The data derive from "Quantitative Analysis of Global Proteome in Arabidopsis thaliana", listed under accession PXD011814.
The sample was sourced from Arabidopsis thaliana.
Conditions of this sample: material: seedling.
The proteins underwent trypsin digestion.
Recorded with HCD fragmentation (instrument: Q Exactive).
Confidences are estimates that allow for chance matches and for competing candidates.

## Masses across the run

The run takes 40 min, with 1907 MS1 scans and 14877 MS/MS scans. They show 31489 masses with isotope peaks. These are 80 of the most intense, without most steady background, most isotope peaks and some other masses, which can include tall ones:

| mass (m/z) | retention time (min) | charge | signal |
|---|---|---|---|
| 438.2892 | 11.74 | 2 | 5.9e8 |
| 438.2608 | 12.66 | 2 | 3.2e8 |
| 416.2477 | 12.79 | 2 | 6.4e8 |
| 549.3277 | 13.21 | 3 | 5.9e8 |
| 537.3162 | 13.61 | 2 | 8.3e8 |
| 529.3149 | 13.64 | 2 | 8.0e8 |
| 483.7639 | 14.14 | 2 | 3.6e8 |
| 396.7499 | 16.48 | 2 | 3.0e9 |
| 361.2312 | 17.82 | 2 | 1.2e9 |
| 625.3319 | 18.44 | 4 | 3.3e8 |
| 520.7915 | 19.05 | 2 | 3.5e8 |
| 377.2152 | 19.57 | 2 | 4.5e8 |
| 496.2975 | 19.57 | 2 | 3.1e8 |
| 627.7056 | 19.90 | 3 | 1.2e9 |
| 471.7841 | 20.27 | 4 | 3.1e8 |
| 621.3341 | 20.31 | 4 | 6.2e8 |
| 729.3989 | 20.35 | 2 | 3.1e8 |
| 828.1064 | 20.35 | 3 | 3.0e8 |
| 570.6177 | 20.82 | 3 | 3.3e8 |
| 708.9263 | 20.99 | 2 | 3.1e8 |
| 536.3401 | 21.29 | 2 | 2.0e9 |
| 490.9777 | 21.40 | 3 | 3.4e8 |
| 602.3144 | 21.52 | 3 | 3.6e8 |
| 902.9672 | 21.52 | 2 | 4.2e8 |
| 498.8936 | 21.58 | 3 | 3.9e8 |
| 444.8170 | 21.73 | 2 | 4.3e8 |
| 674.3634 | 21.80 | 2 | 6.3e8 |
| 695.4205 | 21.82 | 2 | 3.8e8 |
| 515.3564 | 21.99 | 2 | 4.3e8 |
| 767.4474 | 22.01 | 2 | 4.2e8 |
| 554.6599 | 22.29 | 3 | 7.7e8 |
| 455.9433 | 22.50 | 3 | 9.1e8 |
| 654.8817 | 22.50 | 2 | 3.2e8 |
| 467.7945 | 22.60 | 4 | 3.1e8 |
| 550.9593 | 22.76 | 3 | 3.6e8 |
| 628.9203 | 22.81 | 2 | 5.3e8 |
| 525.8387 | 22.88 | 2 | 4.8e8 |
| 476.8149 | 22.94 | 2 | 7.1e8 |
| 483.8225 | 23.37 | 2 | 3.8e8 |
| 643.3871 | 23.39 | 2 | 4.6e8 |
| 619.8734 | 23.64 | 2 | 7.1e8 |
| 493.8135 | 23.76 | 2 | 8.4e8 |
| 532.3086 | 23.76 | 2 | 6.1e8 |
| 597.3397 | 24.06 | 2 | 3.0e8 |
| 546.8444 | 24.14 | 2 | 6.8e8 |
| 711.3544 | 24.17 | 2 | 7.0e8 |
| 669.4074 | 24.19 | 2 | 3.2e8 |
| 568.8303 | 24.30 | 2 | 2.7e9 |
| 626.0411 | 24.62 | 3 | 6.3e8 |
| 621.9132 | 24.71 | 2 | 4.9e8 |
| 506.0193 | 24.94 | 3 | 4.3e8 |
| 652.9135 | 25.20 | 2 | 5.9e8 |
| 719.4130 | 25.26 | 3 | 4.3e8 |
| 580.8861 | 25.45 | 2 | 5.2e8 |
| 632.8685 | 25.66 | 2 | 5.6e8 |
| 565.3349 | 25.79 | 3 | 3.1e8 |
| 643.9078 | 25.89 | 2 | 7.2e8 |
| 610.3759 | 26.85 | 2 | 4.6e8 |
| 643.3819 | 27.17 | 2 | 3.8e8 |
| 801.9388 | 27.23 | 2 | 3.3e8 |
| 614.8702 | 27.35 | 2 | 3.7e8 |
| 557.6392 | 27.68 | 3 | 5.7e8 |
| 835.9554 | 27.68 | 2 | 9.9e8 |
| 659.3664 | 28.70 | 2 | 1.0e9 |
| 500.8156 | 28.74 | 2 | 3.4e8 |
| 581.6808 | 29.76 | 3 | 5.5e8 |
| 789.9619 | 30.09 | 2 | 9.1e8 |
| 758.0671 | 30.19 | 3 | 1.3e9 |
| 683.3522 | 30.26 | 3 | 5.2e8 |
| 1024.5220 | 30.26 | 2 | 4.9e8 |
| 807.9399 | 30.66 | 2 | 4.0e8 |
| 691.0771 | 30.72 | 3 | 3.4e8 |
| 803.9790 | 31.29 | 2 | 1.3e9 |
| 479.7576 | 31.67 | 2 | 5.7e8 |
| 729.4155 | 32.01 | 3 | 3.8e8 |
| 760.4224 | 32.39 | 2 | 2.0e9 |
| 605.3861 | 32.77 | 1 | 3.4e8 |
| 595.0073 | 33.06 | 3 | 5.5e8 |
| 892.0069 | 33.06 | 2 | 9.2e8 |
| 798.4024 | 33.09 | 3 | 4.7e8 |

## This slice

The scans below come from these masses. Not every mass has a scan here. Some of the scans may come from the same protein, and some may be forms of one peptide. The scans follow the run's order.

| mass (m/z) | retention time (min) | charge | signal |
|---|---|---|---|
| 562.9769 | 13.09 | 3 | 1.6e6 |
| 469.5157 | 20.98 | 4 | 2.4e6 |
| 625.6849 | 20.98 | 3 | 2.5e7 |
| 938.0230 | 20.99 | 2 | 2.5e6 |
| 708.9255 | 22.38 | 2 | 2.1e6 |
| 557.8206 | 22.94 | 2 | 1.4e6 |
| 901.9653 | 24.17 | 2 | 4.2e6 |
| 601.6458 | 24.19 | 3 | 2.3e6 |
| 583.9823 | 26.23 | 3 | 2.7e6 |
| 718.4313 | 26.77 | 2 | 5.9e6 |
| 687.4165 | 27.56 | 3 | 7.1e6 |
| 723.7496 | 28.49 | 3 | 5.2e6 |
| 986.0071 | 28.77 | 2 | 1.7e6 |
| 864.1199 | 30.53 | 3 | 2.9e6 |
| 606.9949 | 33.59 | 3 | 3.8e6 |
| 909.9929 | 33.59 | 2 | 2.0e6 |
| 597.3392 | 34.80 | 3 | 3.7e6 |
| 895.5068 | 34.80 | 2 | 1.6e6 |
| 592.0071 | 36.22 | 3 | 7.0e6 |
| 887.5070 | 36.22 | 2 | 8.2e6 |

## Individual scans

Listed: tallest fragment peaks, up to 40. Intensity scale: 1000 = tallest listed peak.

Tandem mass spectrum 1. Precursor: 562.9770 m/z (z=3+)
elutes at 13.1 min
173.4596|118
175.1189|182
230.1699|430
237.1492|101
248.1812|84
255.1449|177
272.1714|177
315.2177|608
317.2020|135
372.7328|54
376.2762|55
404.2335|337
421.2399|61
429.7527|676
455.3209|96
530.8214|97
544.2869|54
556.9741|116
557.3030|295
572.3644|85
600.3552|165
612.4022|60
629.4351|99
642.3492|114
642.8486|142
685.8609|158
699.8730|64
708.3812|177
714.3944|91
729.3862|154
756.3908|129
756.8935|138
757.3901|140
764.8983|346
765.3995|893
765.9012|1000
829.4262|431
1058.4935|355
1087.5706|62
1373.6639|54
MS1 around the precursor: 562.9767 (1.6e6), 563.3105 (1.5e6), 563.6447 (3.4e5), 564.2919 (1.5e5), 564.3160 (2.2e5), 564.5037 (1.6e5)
Candidate sequences:
* (+229.16)-SSPVNDNDK(+229.16)PR: confident
From: Polyribonucleotide nucleotidyltransferase 2, mitochondrial (PNP2, Q9S7G6)
Fragment annotation:
175.1189 → y1 +R
272.1714 → y2 +P
629.4351 → y3 +K(+229.16)
315.2177 → y3^2
372.7328 → y4^2 +D
429.7527 → y5^2 +N
1087.5706 → y7 +ND
544.2869 → y7^2
642.3492 → y9^2 +PV
685.8609 → y10^2 +S
317.2020 → b1 +(+229.16)-S
404.2335 → b2 +S
600.3552 → b4 +PV
714.3944 → b5 +N
829.4262 → b6 +D
1058.4935 → b8 +ND
708.3812 → b9^2 +K(+229.16)
255.1449 → y2-17
612.4022 → y3-17
421.2399 → y5-17^2
699.8730 → b9-17^2
556.9741 → p-18^3
557.3030 → p-17^3
455.3209 → internal-K(+229.16)P
230.1699 → intact tag
642.8486 → y9^2 iso1

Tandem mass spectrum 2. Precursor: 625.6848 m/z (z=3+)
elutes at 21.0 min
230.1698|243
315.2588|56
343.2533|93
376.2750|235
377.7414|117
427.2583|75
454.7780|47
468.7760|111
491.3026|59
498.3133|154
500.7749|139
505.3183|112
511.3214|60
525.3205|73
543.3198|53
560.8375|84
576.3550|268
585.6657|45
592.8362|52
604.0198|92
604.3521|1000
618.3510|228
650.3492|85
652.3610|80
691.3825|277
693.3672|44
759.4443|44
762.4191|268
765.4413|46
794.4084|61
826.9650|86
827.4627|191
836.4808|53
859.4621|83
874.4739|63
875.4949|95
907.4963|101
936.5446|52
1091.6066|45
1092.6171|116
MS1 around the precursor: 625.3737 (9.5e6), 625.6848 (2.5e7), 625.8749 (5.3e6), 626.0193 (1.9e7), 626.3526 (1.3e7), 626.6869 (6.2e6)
Candidate sequences:
* (+229.16)-DRPAIAM(+15.99)IADAEK(+229.16): confident
From: Bifunctional L-3-cyanoalanine synthase/cysteine synthase C1, mitochondrial (CYSC1, Q9S757)
Fragment annotation:
376.2750 → y1 +K(+229.16)
505.3183 → y2 +E
576.3550 → y3 +A
691.3825 → y4 +D
762.4191 → y5 +A
875.4949 → y6 +I
427.2583 → b6^2
500.7749 → b7^2 +M(+15.99)
592.8362 → b9^2 +IA
650.3492 → b10^2 +D
652.3610 → b4-17
765.4413 → b5-17
836.4808 → b6-17
936.5446 → b7-64
604.3521 → p-64^3
230.1698 → intact tag

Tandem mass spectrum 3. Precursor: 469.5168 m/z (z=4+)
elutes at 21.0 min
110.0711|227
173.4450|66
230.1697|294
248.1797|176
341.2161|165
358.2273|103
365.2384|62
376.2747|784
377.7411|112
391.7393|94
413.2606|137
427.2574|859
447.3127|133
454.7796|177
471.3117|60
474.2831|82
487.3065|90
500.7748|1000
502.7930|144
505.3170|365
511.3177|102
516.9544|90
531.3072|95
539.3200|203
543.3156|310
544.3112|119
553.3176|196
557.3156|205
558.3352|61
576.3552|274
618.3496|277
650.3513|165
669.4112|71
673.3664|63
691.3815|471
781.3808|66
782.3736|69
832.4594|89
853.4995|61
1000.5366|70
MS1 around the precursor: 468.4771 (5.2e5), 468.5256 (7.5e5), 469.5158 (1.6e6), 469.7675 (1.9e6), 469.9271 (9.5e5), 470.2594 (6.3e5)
Same neutral mass as scan 2, in a different charge state and at about the same time. Shared peaks include scan 2's b6^2, b7^2, b10^2, y1, y2, y3 and y4.
Candidate sequences:
* (+229.16)-DRPAIAM(+15.99)IADAEK(+229.16): confident
From: Bifunctional L-3-cyanoalanine synthase/cysteine synthase C1, mitochondrial (CYSC1, Q9S757)
Fragment annotation:
376.2747 → y1 +K(+229.16)
505.3170 → y2 +E
576.3552 → y3 +A
691.3815 → y4 +D
391.7393 → b5^2
853.4995 → b6 +A
427.2574 → b6^2
1000.5366 → b7 +M(+15.99)
500.7748 → b7^2
557.3156 → b8^2 +I
650.3513 → b10^2 +AD
487.3065 → y2-18
673.3664 → y4-18
230.1697 → intact tag

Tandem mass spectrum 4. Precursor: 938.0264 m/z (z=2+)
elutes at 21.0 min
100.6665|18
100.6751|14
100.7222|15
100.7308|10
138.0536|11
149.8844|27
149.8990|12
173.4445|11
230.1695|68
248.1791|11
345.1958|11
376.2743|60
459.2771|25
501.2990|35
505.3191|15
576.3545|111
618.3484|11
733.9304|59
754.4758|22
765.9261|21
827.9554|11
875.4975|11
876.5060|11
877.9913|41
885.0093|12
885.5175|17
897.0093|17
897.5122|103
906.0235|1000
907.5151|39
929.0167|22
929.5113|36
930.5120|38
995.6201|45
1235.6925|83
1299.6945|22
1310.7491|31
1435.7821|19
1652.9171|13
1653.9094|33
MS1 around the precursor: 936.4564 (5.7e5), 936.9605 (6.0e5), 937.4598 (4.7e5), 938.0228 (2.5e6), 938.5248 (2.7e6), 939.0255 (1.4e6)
The same neutral mass as scan 3, in a different charge state and at about the same time. Recurring here: scan 3's y1, y2 and y3.
Candidate sequences:
* (+229.16)-DRPAIAM(+15.99)IADAEK(+229.16): confident
From: Bifunctional L-3-cyanoalanine synthase/cysteine synthase C1, mitochondrial (CYSC1, Q9S757)
Fragment annotation:
376.2743 → y1 +K(+229.16)
505.3191 → y2 +E
576.3545 → y3 +A
875.4975 → y6 +IAD
765.9261 → y12^2
345.1958 → b1 +(+229.16)-D
501.2990 → b2 +R
1299.6945 → b10
1310.7491 → y11-64
733.9304 → y12-64^2
1235.6925 → b10-64
906.0235 → p-64^2
929.0167 → p-18^2
929.5113 → p-17^2
230.1695 → intact tag
876.5060 → y6 iso1

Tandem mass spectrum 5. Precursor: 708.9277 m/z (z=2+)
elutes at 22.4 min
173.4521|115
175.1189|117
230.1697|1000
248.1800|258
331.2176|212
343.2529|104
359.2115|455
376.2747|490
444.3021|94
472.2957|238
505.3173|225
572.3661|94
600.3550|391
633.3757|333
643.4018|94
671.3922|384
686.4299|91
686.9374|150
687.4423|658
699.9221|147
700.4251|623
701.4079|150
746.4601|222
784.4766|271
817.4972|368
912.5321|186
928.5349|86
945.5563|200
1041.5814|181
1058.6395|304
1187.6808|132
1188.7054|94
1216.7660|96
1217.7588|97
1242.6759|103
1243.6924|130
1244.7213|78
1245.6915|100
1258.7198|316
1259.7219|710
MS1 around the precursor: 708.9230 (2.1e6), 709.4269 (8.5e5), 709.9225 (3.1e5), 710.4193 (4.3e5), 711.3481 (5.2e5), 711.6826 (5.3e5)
Candidate sequences:
* (+229.16)-ELQALQEK(+229.16): confident
From: Protein CROWDED NUCLEI 1 (CRWN1, F4HRT5)
Fragment annotation:
376.2747 → y1 +K(+229.16)
505.3173 → y2 +E
633.3757 → y3 +Q
746.4601 → y4 +L
817.4972 → y5 +A
945.5563 → y6 +Q
1058.6395 → y7 +L
359.2115 → b1 +(+229.16)-E
472.2957 → b2 +L
600.3550 → b3 +Q
671.3922 → b4 +A
784.4766 → b5 +L
912.5321 → b6 +Q
1041.5814 → b7 +E
928.5349 → y6-17
331.2176 → a1
444.3021 → a2
699.9221 → p-18^2
230.1697 → intact tag

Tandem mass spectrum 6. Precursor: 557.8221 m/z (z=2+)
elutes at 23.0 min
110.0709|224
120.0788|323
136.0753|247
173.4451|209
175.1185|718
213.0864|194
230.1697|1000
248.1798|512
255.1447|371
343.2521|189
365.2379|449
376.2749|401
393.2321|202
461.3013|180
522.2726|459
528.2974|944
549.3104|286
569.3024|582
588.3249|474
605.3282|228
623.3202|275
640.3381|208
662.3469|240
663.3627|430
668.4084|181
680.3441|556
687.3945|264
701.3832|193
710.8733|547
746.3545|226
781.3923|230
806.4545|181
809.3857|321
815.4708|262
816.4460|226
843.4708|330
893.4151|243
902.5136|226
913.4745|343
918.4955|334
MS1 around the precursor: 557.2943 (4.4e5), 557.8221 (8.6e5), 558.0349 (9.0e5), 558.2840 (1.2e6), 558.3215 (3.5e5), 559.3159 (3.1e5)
Candidate sequences: no confident match

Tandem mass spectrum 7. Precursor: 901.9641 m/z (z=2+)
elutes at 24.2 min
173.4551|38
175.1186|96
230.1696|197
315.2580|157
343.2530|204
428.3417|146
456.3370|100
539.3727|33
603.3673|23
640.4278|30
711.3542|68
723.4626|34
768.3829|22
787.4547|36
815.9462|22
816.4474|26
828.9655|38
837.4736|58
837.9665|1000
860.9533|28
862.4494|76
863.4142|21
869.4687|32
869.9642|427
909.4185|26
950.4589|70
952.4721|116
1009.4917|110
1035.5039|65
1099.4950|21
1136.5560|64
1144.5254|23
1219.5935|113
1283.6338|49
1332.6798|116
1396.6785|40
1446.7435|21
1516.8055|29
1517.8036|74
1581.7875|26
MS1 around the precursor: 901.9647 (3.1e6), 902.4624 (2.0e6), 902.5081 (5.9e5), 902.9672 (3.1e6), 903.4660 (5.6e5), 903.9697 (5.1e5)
Candidate sequences:
* (+229.16)-IIM(+15.99)TM(+15.99)PSYTSLER: confident
From: Bifunctional L-3-cyanoalanine synthase/cysteine synthase C1, mitochondrial (CYSC1, Q9S757)
Fragment annotation:
175.1186 → y1 +R
768.3829 → y6
952.4721 → y8 +PS
1099.4950 → y9 +M(+15.99)
343.2530 → b1 +(+229.16)-I
456.3370 → b2 +I
603.3673 → b3 +M(+15.99)
1035.5039 → y9-64
1136.5560 → y10-64
1396.6785 → y12-64
539.3727 → b3-64
787.4547 → b5-64
315.2580 → a1
428.3417 → a2
869.9642 → p-64^2
230.1696 → intact tag

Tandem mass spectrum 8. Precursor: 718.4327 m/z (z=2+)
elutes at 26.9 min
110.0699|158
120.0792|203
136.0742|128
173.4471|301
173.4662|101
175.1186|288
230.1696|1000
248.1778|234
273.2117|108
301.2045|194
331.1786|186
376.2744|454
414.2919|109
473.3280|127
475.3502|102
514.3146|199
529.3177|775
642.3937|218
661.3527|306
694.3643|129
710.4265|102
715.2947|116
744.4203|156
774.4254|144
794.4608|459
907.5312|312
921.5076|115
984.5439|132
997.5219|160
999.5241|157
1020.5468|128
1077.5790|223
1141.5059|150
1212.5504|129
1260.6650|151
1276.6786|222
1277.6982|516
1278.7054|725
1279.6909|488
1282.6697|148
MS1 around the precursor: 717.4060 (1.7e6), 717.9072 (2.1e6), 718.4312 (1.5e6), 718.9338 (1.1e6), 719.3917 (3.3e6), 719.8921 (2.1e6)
Candidate sequences:
* (+229.16)-ALDLPSYAK(+229.16): confident
From: Bifunctional riboflavin kinase/FMN phosphatase (FHY, Q84MD8)
Fragment annotation:
376.2744 → y1 +K(+229.16)
794.4608 → y5
907.5312 → y6 +L
301.2045 → b1 +(+229.16)-A
414.2919 → b2 +L
529.3177 → b3 +D
642.3937 → b4 +L
273.2117 → a1
136.0742 → Y immonium
230.1696 → intact tag

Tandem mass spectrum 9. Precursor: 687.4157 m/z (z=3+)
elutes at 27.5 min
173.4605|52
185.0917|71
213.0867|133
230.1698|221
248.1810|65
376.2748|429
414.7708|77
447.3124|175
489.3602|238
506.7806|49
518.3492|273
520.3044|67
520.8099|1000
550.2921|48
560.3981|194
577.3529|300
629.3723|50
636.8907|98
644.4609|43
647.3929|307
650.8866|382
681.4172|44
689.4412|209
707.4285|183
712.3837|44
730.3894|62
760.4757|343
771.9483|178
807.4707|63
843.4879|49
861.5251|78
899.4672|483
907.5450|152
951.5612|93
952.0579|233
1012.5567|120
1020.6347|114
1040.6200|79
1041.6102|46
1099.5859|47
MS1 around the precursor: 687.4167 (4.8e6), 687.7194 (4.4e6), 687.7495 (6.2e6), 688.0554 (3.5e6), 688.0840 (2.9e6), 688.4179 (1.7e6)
Candidate sequences:
* (+229.16)-GK(+229.16)PSPDIFLEAAK(+229.16): confident
From: Bifunctional riboflavin kinase/FMN phosphatase (FHY, Q84MD8)
Fragment annotation:
376.2748 → y1 +K(+229.16)
447.3124 → y2 +A
518.3492 → y3 +A
647.3929 → y4 +E
760.4757 → y5 +L
907.5450 → y6 +F
1020.6347 → y7 +I
414.7708 → b4^2
1040.6200 → b6 +PD
520.8099 → b6^2
577.3529 → b7^2 +I
650.8866 → b8^2 +F
707.4285 → b9^2 +L
771.9483 → b10^2 +E
807.4707 → b11^2 +A
681.4172 → p-18^3
185.0917 → internal-PS
213.0867 → internal-PD
230.1698 → intact tag

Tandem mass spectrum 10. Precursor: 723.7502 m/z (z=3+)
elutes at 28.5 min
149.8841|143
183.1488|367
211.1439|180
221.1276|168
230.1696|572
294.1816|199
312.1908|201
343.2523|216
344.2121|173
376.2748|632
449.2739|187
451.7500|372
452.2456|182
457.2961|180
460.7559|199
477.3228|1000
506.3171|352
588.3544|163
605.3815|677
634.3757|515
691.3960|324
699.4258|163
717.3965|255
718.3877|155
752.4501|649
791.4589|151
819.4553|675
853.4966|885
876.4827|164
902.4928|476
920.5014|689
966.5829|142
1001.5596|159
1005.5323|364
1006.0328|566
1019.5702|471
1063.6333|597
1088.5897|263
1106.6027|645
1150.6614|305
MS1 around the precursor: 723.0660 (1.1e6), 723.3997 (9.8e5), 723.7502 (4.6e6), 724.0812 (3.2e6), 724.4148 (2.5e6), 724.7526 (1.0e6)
Candidate sequences:
* (+229.16)-IYQGQTVSPITFQTK(+229.16): confident
From: Thiosulfate/3-mercaptopyruvate sulfurtransferase 1, mitochondrial (STR1, O64530)
Fragment annotation:
376.2748 → y1 +K(+229.16)
477.3228 → y2 +T
605.3815 → y3 +Q
752.4501 → y4 +F
853.4966 → y5 +T
966.5829 → y6 +I
1063.6333 → y7 +P
1150.6614 → y8 +S
343.2523 → b1 +(+229.16)-I
506.3171 → b2 +Y
634.3757 → b3 +Q
691.3960 → b4 +G
819.4553 → b5 +Q
920.5014 → b6 +T
1019.5702 → b7 +V
1106.6027 → b8 +S
588.3544 → y3-17
902.4928 → b6-18
1001.5596 → b7-18
1088.5897 → b8-18
791.4589 → a5
183.1488 → internal-PI-28
211.1439 → internal-PI
294.1816 → internal-PIT-18
312.1908 → internal-PIT
230.1696 → intact tag

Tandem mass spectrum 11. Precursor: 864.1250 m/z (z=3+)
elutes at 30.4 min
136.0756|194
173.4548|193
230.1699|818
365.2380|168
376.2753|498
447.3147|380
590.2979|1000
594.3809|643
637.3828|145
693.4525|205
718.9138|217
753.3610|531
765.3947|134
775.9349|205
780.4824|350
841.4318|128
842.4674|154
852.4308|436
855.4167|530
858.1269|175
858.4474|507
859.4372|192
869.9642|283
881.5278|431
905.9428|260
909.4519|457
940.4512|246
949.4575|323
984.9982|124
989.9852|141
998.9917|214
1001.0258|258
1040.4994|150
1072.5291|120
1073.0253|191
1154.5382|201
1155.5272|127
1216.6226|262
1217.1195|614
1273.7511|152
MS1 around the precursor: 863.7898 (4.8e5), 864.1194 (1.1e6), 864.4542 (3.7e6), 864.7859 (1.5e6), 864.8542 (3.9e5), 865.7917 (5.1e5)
Candidate sequences: unassigned

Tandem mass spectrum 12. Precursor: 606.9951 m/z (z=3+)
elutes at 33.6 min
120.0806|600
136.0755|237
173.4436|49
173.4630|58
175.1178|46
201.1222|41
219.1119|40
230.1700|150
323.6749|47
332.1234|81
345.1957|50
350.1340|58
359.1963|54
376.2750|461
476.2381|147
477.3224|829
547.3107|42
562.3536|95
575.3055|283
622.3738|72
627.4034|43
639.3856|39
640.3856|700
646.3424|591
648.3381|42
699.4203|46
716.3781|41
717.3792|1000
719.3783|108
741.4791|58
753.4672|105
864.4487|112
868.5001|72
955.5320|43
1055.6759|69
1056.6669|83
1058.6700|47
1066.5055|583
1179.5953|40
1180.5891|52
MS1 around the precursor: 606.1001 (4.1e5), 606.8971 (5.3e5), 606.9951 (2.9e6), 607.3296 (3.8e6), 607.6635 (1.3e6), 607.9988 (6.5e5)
Candidate sequences:
* (+229.16)-DMVAAFSDLYTK(+229.16): confident
From: COP9 signalosome complex subunit 8 (CSN8, P43255)
Fragment annotation:
376.2750 → y1 +K(+229.16)
477.3224 → y2 +T
640.3856 → y3 +Y
753.4672 → y4 +L
868.5001 → y5 +D
955.5320 → y6 +S
345.1957 → b1 +(+229.16)-D
476.2381 → b2 +M
575.3055 → b3 +V
646.3424 → b4 +A
717.3792 → b5 +A
864.4487 → b6 +F
1066.5055 → b8 +SD
1179.5953 → b9 +L
622.3738 → y3-18
547.3107 → a3
219.1119 → internal-AF
332.1234 → internal-FSD-18
350.1340 → internal-FSD
120.0806 → F immonium
136.0755 → Y immonium
230.1700 → intact tag
1180.5891 → b9 iso1

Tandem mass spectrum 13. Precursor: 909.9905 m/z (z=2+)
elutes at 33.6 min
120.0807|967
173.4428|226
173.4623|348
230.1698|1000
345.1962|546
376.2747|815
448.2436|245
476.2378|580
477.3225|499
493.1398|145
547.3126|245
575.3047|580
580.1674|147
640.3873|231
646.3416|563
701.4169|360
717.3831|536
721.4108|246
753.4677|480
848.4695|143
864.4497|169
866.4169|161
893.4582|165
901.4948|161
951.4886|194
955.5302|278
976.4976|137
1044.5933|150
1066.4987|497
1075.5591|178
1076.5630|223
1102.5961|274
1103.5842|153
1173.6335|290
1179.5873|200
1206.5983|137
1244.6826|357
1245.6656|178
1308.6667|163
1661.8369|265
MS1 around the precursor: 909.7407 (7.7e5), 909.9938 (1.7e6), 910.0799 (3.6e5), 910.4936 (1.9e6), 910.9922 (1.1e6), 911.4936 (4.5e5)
Same neutral mass as scan 12, in a different charge state and at about the same time. The peaks in common include scan 12's b6, b8, b9, y1, y2, y3, y4 and y6.
Candidate sequences:
* (+229.16)-DMVAAFSDLYTK(+229.16): confident
From: COP9 signalosome complex subunit 8 (CSN8, P43255)
Fragment annotation:
376.2747 → y1 +K(+229.16)
477.3225 → y2 +T
640.3873 → y3 +Y
753.4677 → y4 +L
955.5302 → y6 +SD
1102.5961 → y7 +F
1173.6335 → y8 +A
1244.6826 → y9 +A
345.1962 → b1 +(+229.16)-D
476.2378 → b2 +M
575.3047 → b3 +V
646.3416 → b4 +A
717.3831 → b5 +A
864.4497 → b6 +F
951.4886 → b7 +S
1066.4987 → b8 +D
1179.5873 → b9 +L
448.2436 → a2
547.3126 → a3
120.0807 → F immonium
230.1698 → intact tag

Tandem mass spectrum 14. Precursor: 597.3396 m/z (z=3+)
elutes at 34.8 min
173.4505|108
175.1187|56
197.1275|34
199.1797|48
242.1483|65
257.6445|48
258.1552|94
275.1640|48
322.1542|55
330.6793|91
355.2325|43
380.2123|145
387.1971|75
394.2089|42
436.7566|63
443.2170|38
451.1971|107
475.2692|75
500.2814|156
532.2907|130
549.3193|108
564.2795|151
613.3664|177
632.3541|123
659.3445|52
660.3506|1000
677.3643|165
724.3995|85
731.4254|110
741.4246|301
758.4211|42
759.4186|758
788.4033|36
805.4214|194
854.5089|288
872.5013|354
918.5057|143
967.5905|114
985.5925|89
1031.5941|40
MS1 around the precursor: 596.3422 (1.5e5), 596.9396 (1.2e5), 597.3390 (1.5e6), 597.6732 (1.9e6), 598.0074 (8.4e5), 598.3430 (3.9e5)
Candidate sequences:
* (+229.16)-GSTGQVLLQLLEM(+15.99)R: confident
From: Small ribosomal subunit protein uS4c (rps4, P56799)
Fragment annotation:
175.1187 → y1 +R
322.1542 → y2 +M(+15.99)
451.1971 → y3 +E
564.2795 → y4 +L
677.3643 → y5 +L
805.4214 → y6 +Q
918.5057 → y7 +L
1031.5941 → y8 +L
475.2692 → b3 +(+229.16)-GST
532.2907 → b4 +G
660.3506 → b5 +Q
759.4186 → b6 +V
872.5013 → b7 +L
985.5925 → b8 +L
258.1552 → y2-64
387.1971 → y3-64
500.2814 → y4-64
613.3664 → y5-64
741.4246 → y6-64
788.4033 → y6-17
394.2089 → y6-18^2
854.5089 → y7-64
967.5905 → y8-64
632.3541 → a5
731.4254 → a6
242.1483 → internal-LQ
355.2325 → internal-LLQ

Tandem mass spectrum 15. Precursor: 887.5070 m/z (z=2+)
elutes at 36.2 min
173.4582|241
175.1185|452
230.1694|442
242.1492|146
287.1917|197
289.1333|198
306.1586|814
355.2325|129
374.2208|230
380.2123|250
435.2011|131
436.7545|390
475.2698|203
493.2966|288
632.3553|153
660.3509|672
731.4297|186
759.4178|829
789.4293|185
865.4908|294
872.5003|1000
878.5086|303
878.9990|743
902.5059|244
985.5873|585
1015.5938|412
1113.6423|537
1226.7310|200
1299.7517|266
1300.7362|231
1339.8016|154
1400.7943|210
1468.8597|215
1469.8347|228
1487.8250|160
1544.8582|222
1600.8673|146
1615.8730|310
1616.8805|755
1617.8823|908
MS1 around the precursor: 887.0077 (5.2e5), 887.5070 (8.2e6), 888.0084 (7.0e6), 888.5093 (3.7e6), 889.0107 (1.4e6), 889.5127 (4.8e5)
Against scan 14, the neutral mass is about 16.00 Da lighter. The peaks in common include that scan's b3, b5, b6, b7, b8 and y1. Moved by the same mass: that scan's y2 to 306.1586, y3 to 435.2011, y6 to 789.4293, y7 to 902.5059, y8 to 1015.5938.
Candidate sequences:
* (+229.16)-GSTGQVLLQLLEMR: confident
From: Small ribosomal subunit protein uS4c (rps4, P56799)
Fragment annotation:
175.1185 → y1 +R
306.1586 → y2 +M
435.2011 → y3 +E
789.4293 → y6 +QLL
902.5059 → y7 +L
1015.5938 → y8 +L
1299.7517 → y11 +GQV
1400.7943 → y12 +T
1487.8250 → y13 +S
287.1917 → b1 +(+229.16)-G
374.2208 → b2 +S
475.2698 → b3 +T
660.3509 → b5 +GQ
759.4178 → b6 +V
872.5003 → b7 +L
985.5873 → b8 +L
1113.6423 → b9 +Q
1226.7310 → b10 +L
1339.8016 → b11 +L
1468.8597 → b12 +E
289.1333 → y2-17
632.3553 → a5
878.5086 → p-18^2
878.9990 → p-17^2
242.1492 → internal-LQ
355.2325 → internal-LLQ
230.1694 → intact tag

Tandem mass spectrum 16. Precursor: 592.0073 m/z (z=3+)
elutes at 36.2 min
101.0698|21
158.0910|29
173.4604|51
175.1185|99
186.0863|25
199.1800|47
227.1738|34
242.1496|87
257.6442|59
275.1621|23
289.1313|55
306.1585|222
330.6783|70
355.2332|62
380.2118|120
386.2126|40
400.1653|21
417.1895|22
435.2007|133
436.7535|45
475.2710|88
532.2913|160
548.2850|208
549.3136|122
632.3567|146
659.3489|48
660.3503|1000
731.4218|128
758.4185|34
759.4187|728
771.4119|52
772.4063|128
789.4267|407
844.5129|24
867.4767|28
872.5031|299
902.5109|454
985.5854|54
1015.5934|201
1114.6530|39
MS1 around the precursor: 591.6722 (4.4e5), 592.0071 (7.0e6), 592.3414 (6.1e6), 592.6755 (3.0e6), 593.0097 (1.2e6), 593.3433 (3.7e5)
The same neutral mass as scan 15, at another charge and at about the same time. Recurring here: that scan's b7, b8, y1, y2, y3, y6, y7 and y8.
Candidate sequences:
* (+229.16)-GSTGQVLLQLLEMR: confident
From: Small ribosomal subunit protein uS4c (rps4, P56799)
Fragment annotation:
175.1185 → y1 +R
306.1585 → y2 +M
435.2007 → y3 +E
548.2850 → y4 +L
789.4267 → y6 +QL
902.5109 → y7 +L
1015.5934 → y8 +L
1114.6530 → y9 +V
475.2710 → b3 +(+229.16)-GST
532.2913 → b4 +G
660.3503 → b5 +Q
759.4187 → b6 +V
872.5031 → b7 +L
985.5854 → b8 +L
158.0910 → y1-17
289.1313 → y2-17
417.1895 → y3-18
771.4119 → y6-18
772.4063 → y6-17
386.2126 → y6-18^2
632.3567 → a5
731.4218 → a6
186.0863 → internal-GQ
199.1800 → internal-LL-28
227.1738 → internal-LL
242.1496 → internal-LQ
355.2332 → internal-LLQ
101.0698 → Q immonium

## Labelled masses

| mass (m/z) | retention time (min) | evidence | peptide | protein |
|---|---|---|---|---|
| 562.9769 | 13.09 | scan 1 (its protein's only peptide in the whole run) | (+229.16)-SSPVNDNDK(+229.16)PR | PNP2 (rests on one peptide) |
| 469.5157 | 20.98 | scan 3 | (+229.16)-DRPAIAM(+15.99)IADAEK(+229.16) | CYSC1 |
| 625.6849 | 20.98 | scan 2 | (+229.16)-DRPAIAM(+15.99)IADAEK(+229.16) | CYSC1 |
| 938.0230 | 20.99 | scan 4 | (+229.16)-DRPAIAM(+15.99)IADAEK(+229.16) | CYSC1 |
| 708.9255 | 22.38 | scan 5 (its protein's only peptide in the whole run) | (+229.16)-ELQALQEK(+229.16) | CRWN1 (rests on one peptide) |
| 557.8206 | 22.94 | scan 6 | unknown | - |
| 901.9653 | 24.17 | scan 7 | (+229.16)-IIM(+15.99)TM(+15.99)PSYTSLER | CYSC1 |
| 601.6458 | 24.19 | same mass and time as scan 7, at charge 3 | (+229.16)-IIM(+15.99)TM(+15.99)PSYTSLER | CYSC1 |
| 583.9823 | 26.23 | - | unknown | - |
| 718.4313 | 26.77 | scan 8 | (+229.16)-ALDLPSYAK(+229.16) | FHY |
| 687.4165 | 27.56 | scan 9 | (+229.16)-GK(+229.16)PSPDIFLEAAK(+229.16) | FHY |
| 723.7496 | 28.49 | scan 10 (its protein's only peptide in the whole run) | (+229.16)-IYQGQTVSPITFQTK(+229.16) | STR1 (rests on one peptide) |
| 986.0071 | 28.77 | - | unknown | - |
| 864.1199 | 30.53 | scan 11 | unknown | - |
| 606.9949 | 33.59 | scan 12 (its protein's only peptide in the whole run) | (+229.16)-DMVAAFSDLYTK(+229.16) | CSN8 (rests on one peptide) |
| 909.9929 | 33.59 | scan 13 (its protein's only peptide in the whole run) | (+229.16)-DMVAAFSDLYTK(+229.16) | CSN8 (rests on one peptide) |
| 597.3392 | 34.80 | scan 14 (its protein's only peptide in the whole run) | (+229.16)-GSTGQVLLQLLEM(+15.99)R | rps4 (rests on one peptide) |
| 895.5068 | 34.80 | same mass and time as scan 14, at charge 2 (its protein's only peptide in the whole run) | (+229.16)-GSTGQVLLQLLEM(+15.99)R | rps4 (rests on one peptide) |
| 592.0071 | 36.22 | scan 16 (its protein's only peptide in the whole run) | (+229.16)-GSTGQVLLQLLEMR | rps4 (rests on one peptide) |
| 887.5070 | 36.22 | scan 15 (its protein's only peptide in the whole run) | (+229.16)-GSTGQVLLQLLEMR | rps4 (rests on one peptide) |

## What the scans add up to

- Scans 2, 3, 4 and 7: 2 peptides of Bifunctional L-3-cyanoalanine synthase/cysteine synthase C1, mitochondrial (CYSC1, Q9S757). These scans cover residues 91-103 and 137-149 of its 368 residues.
- Scans 8 and 9: 2 peptides of Bifunctional riboflavin kinase/FMN phosphatase (FHY, Q84MD8). These scans cover residues 149-161 and 362-370 of its 379 residues.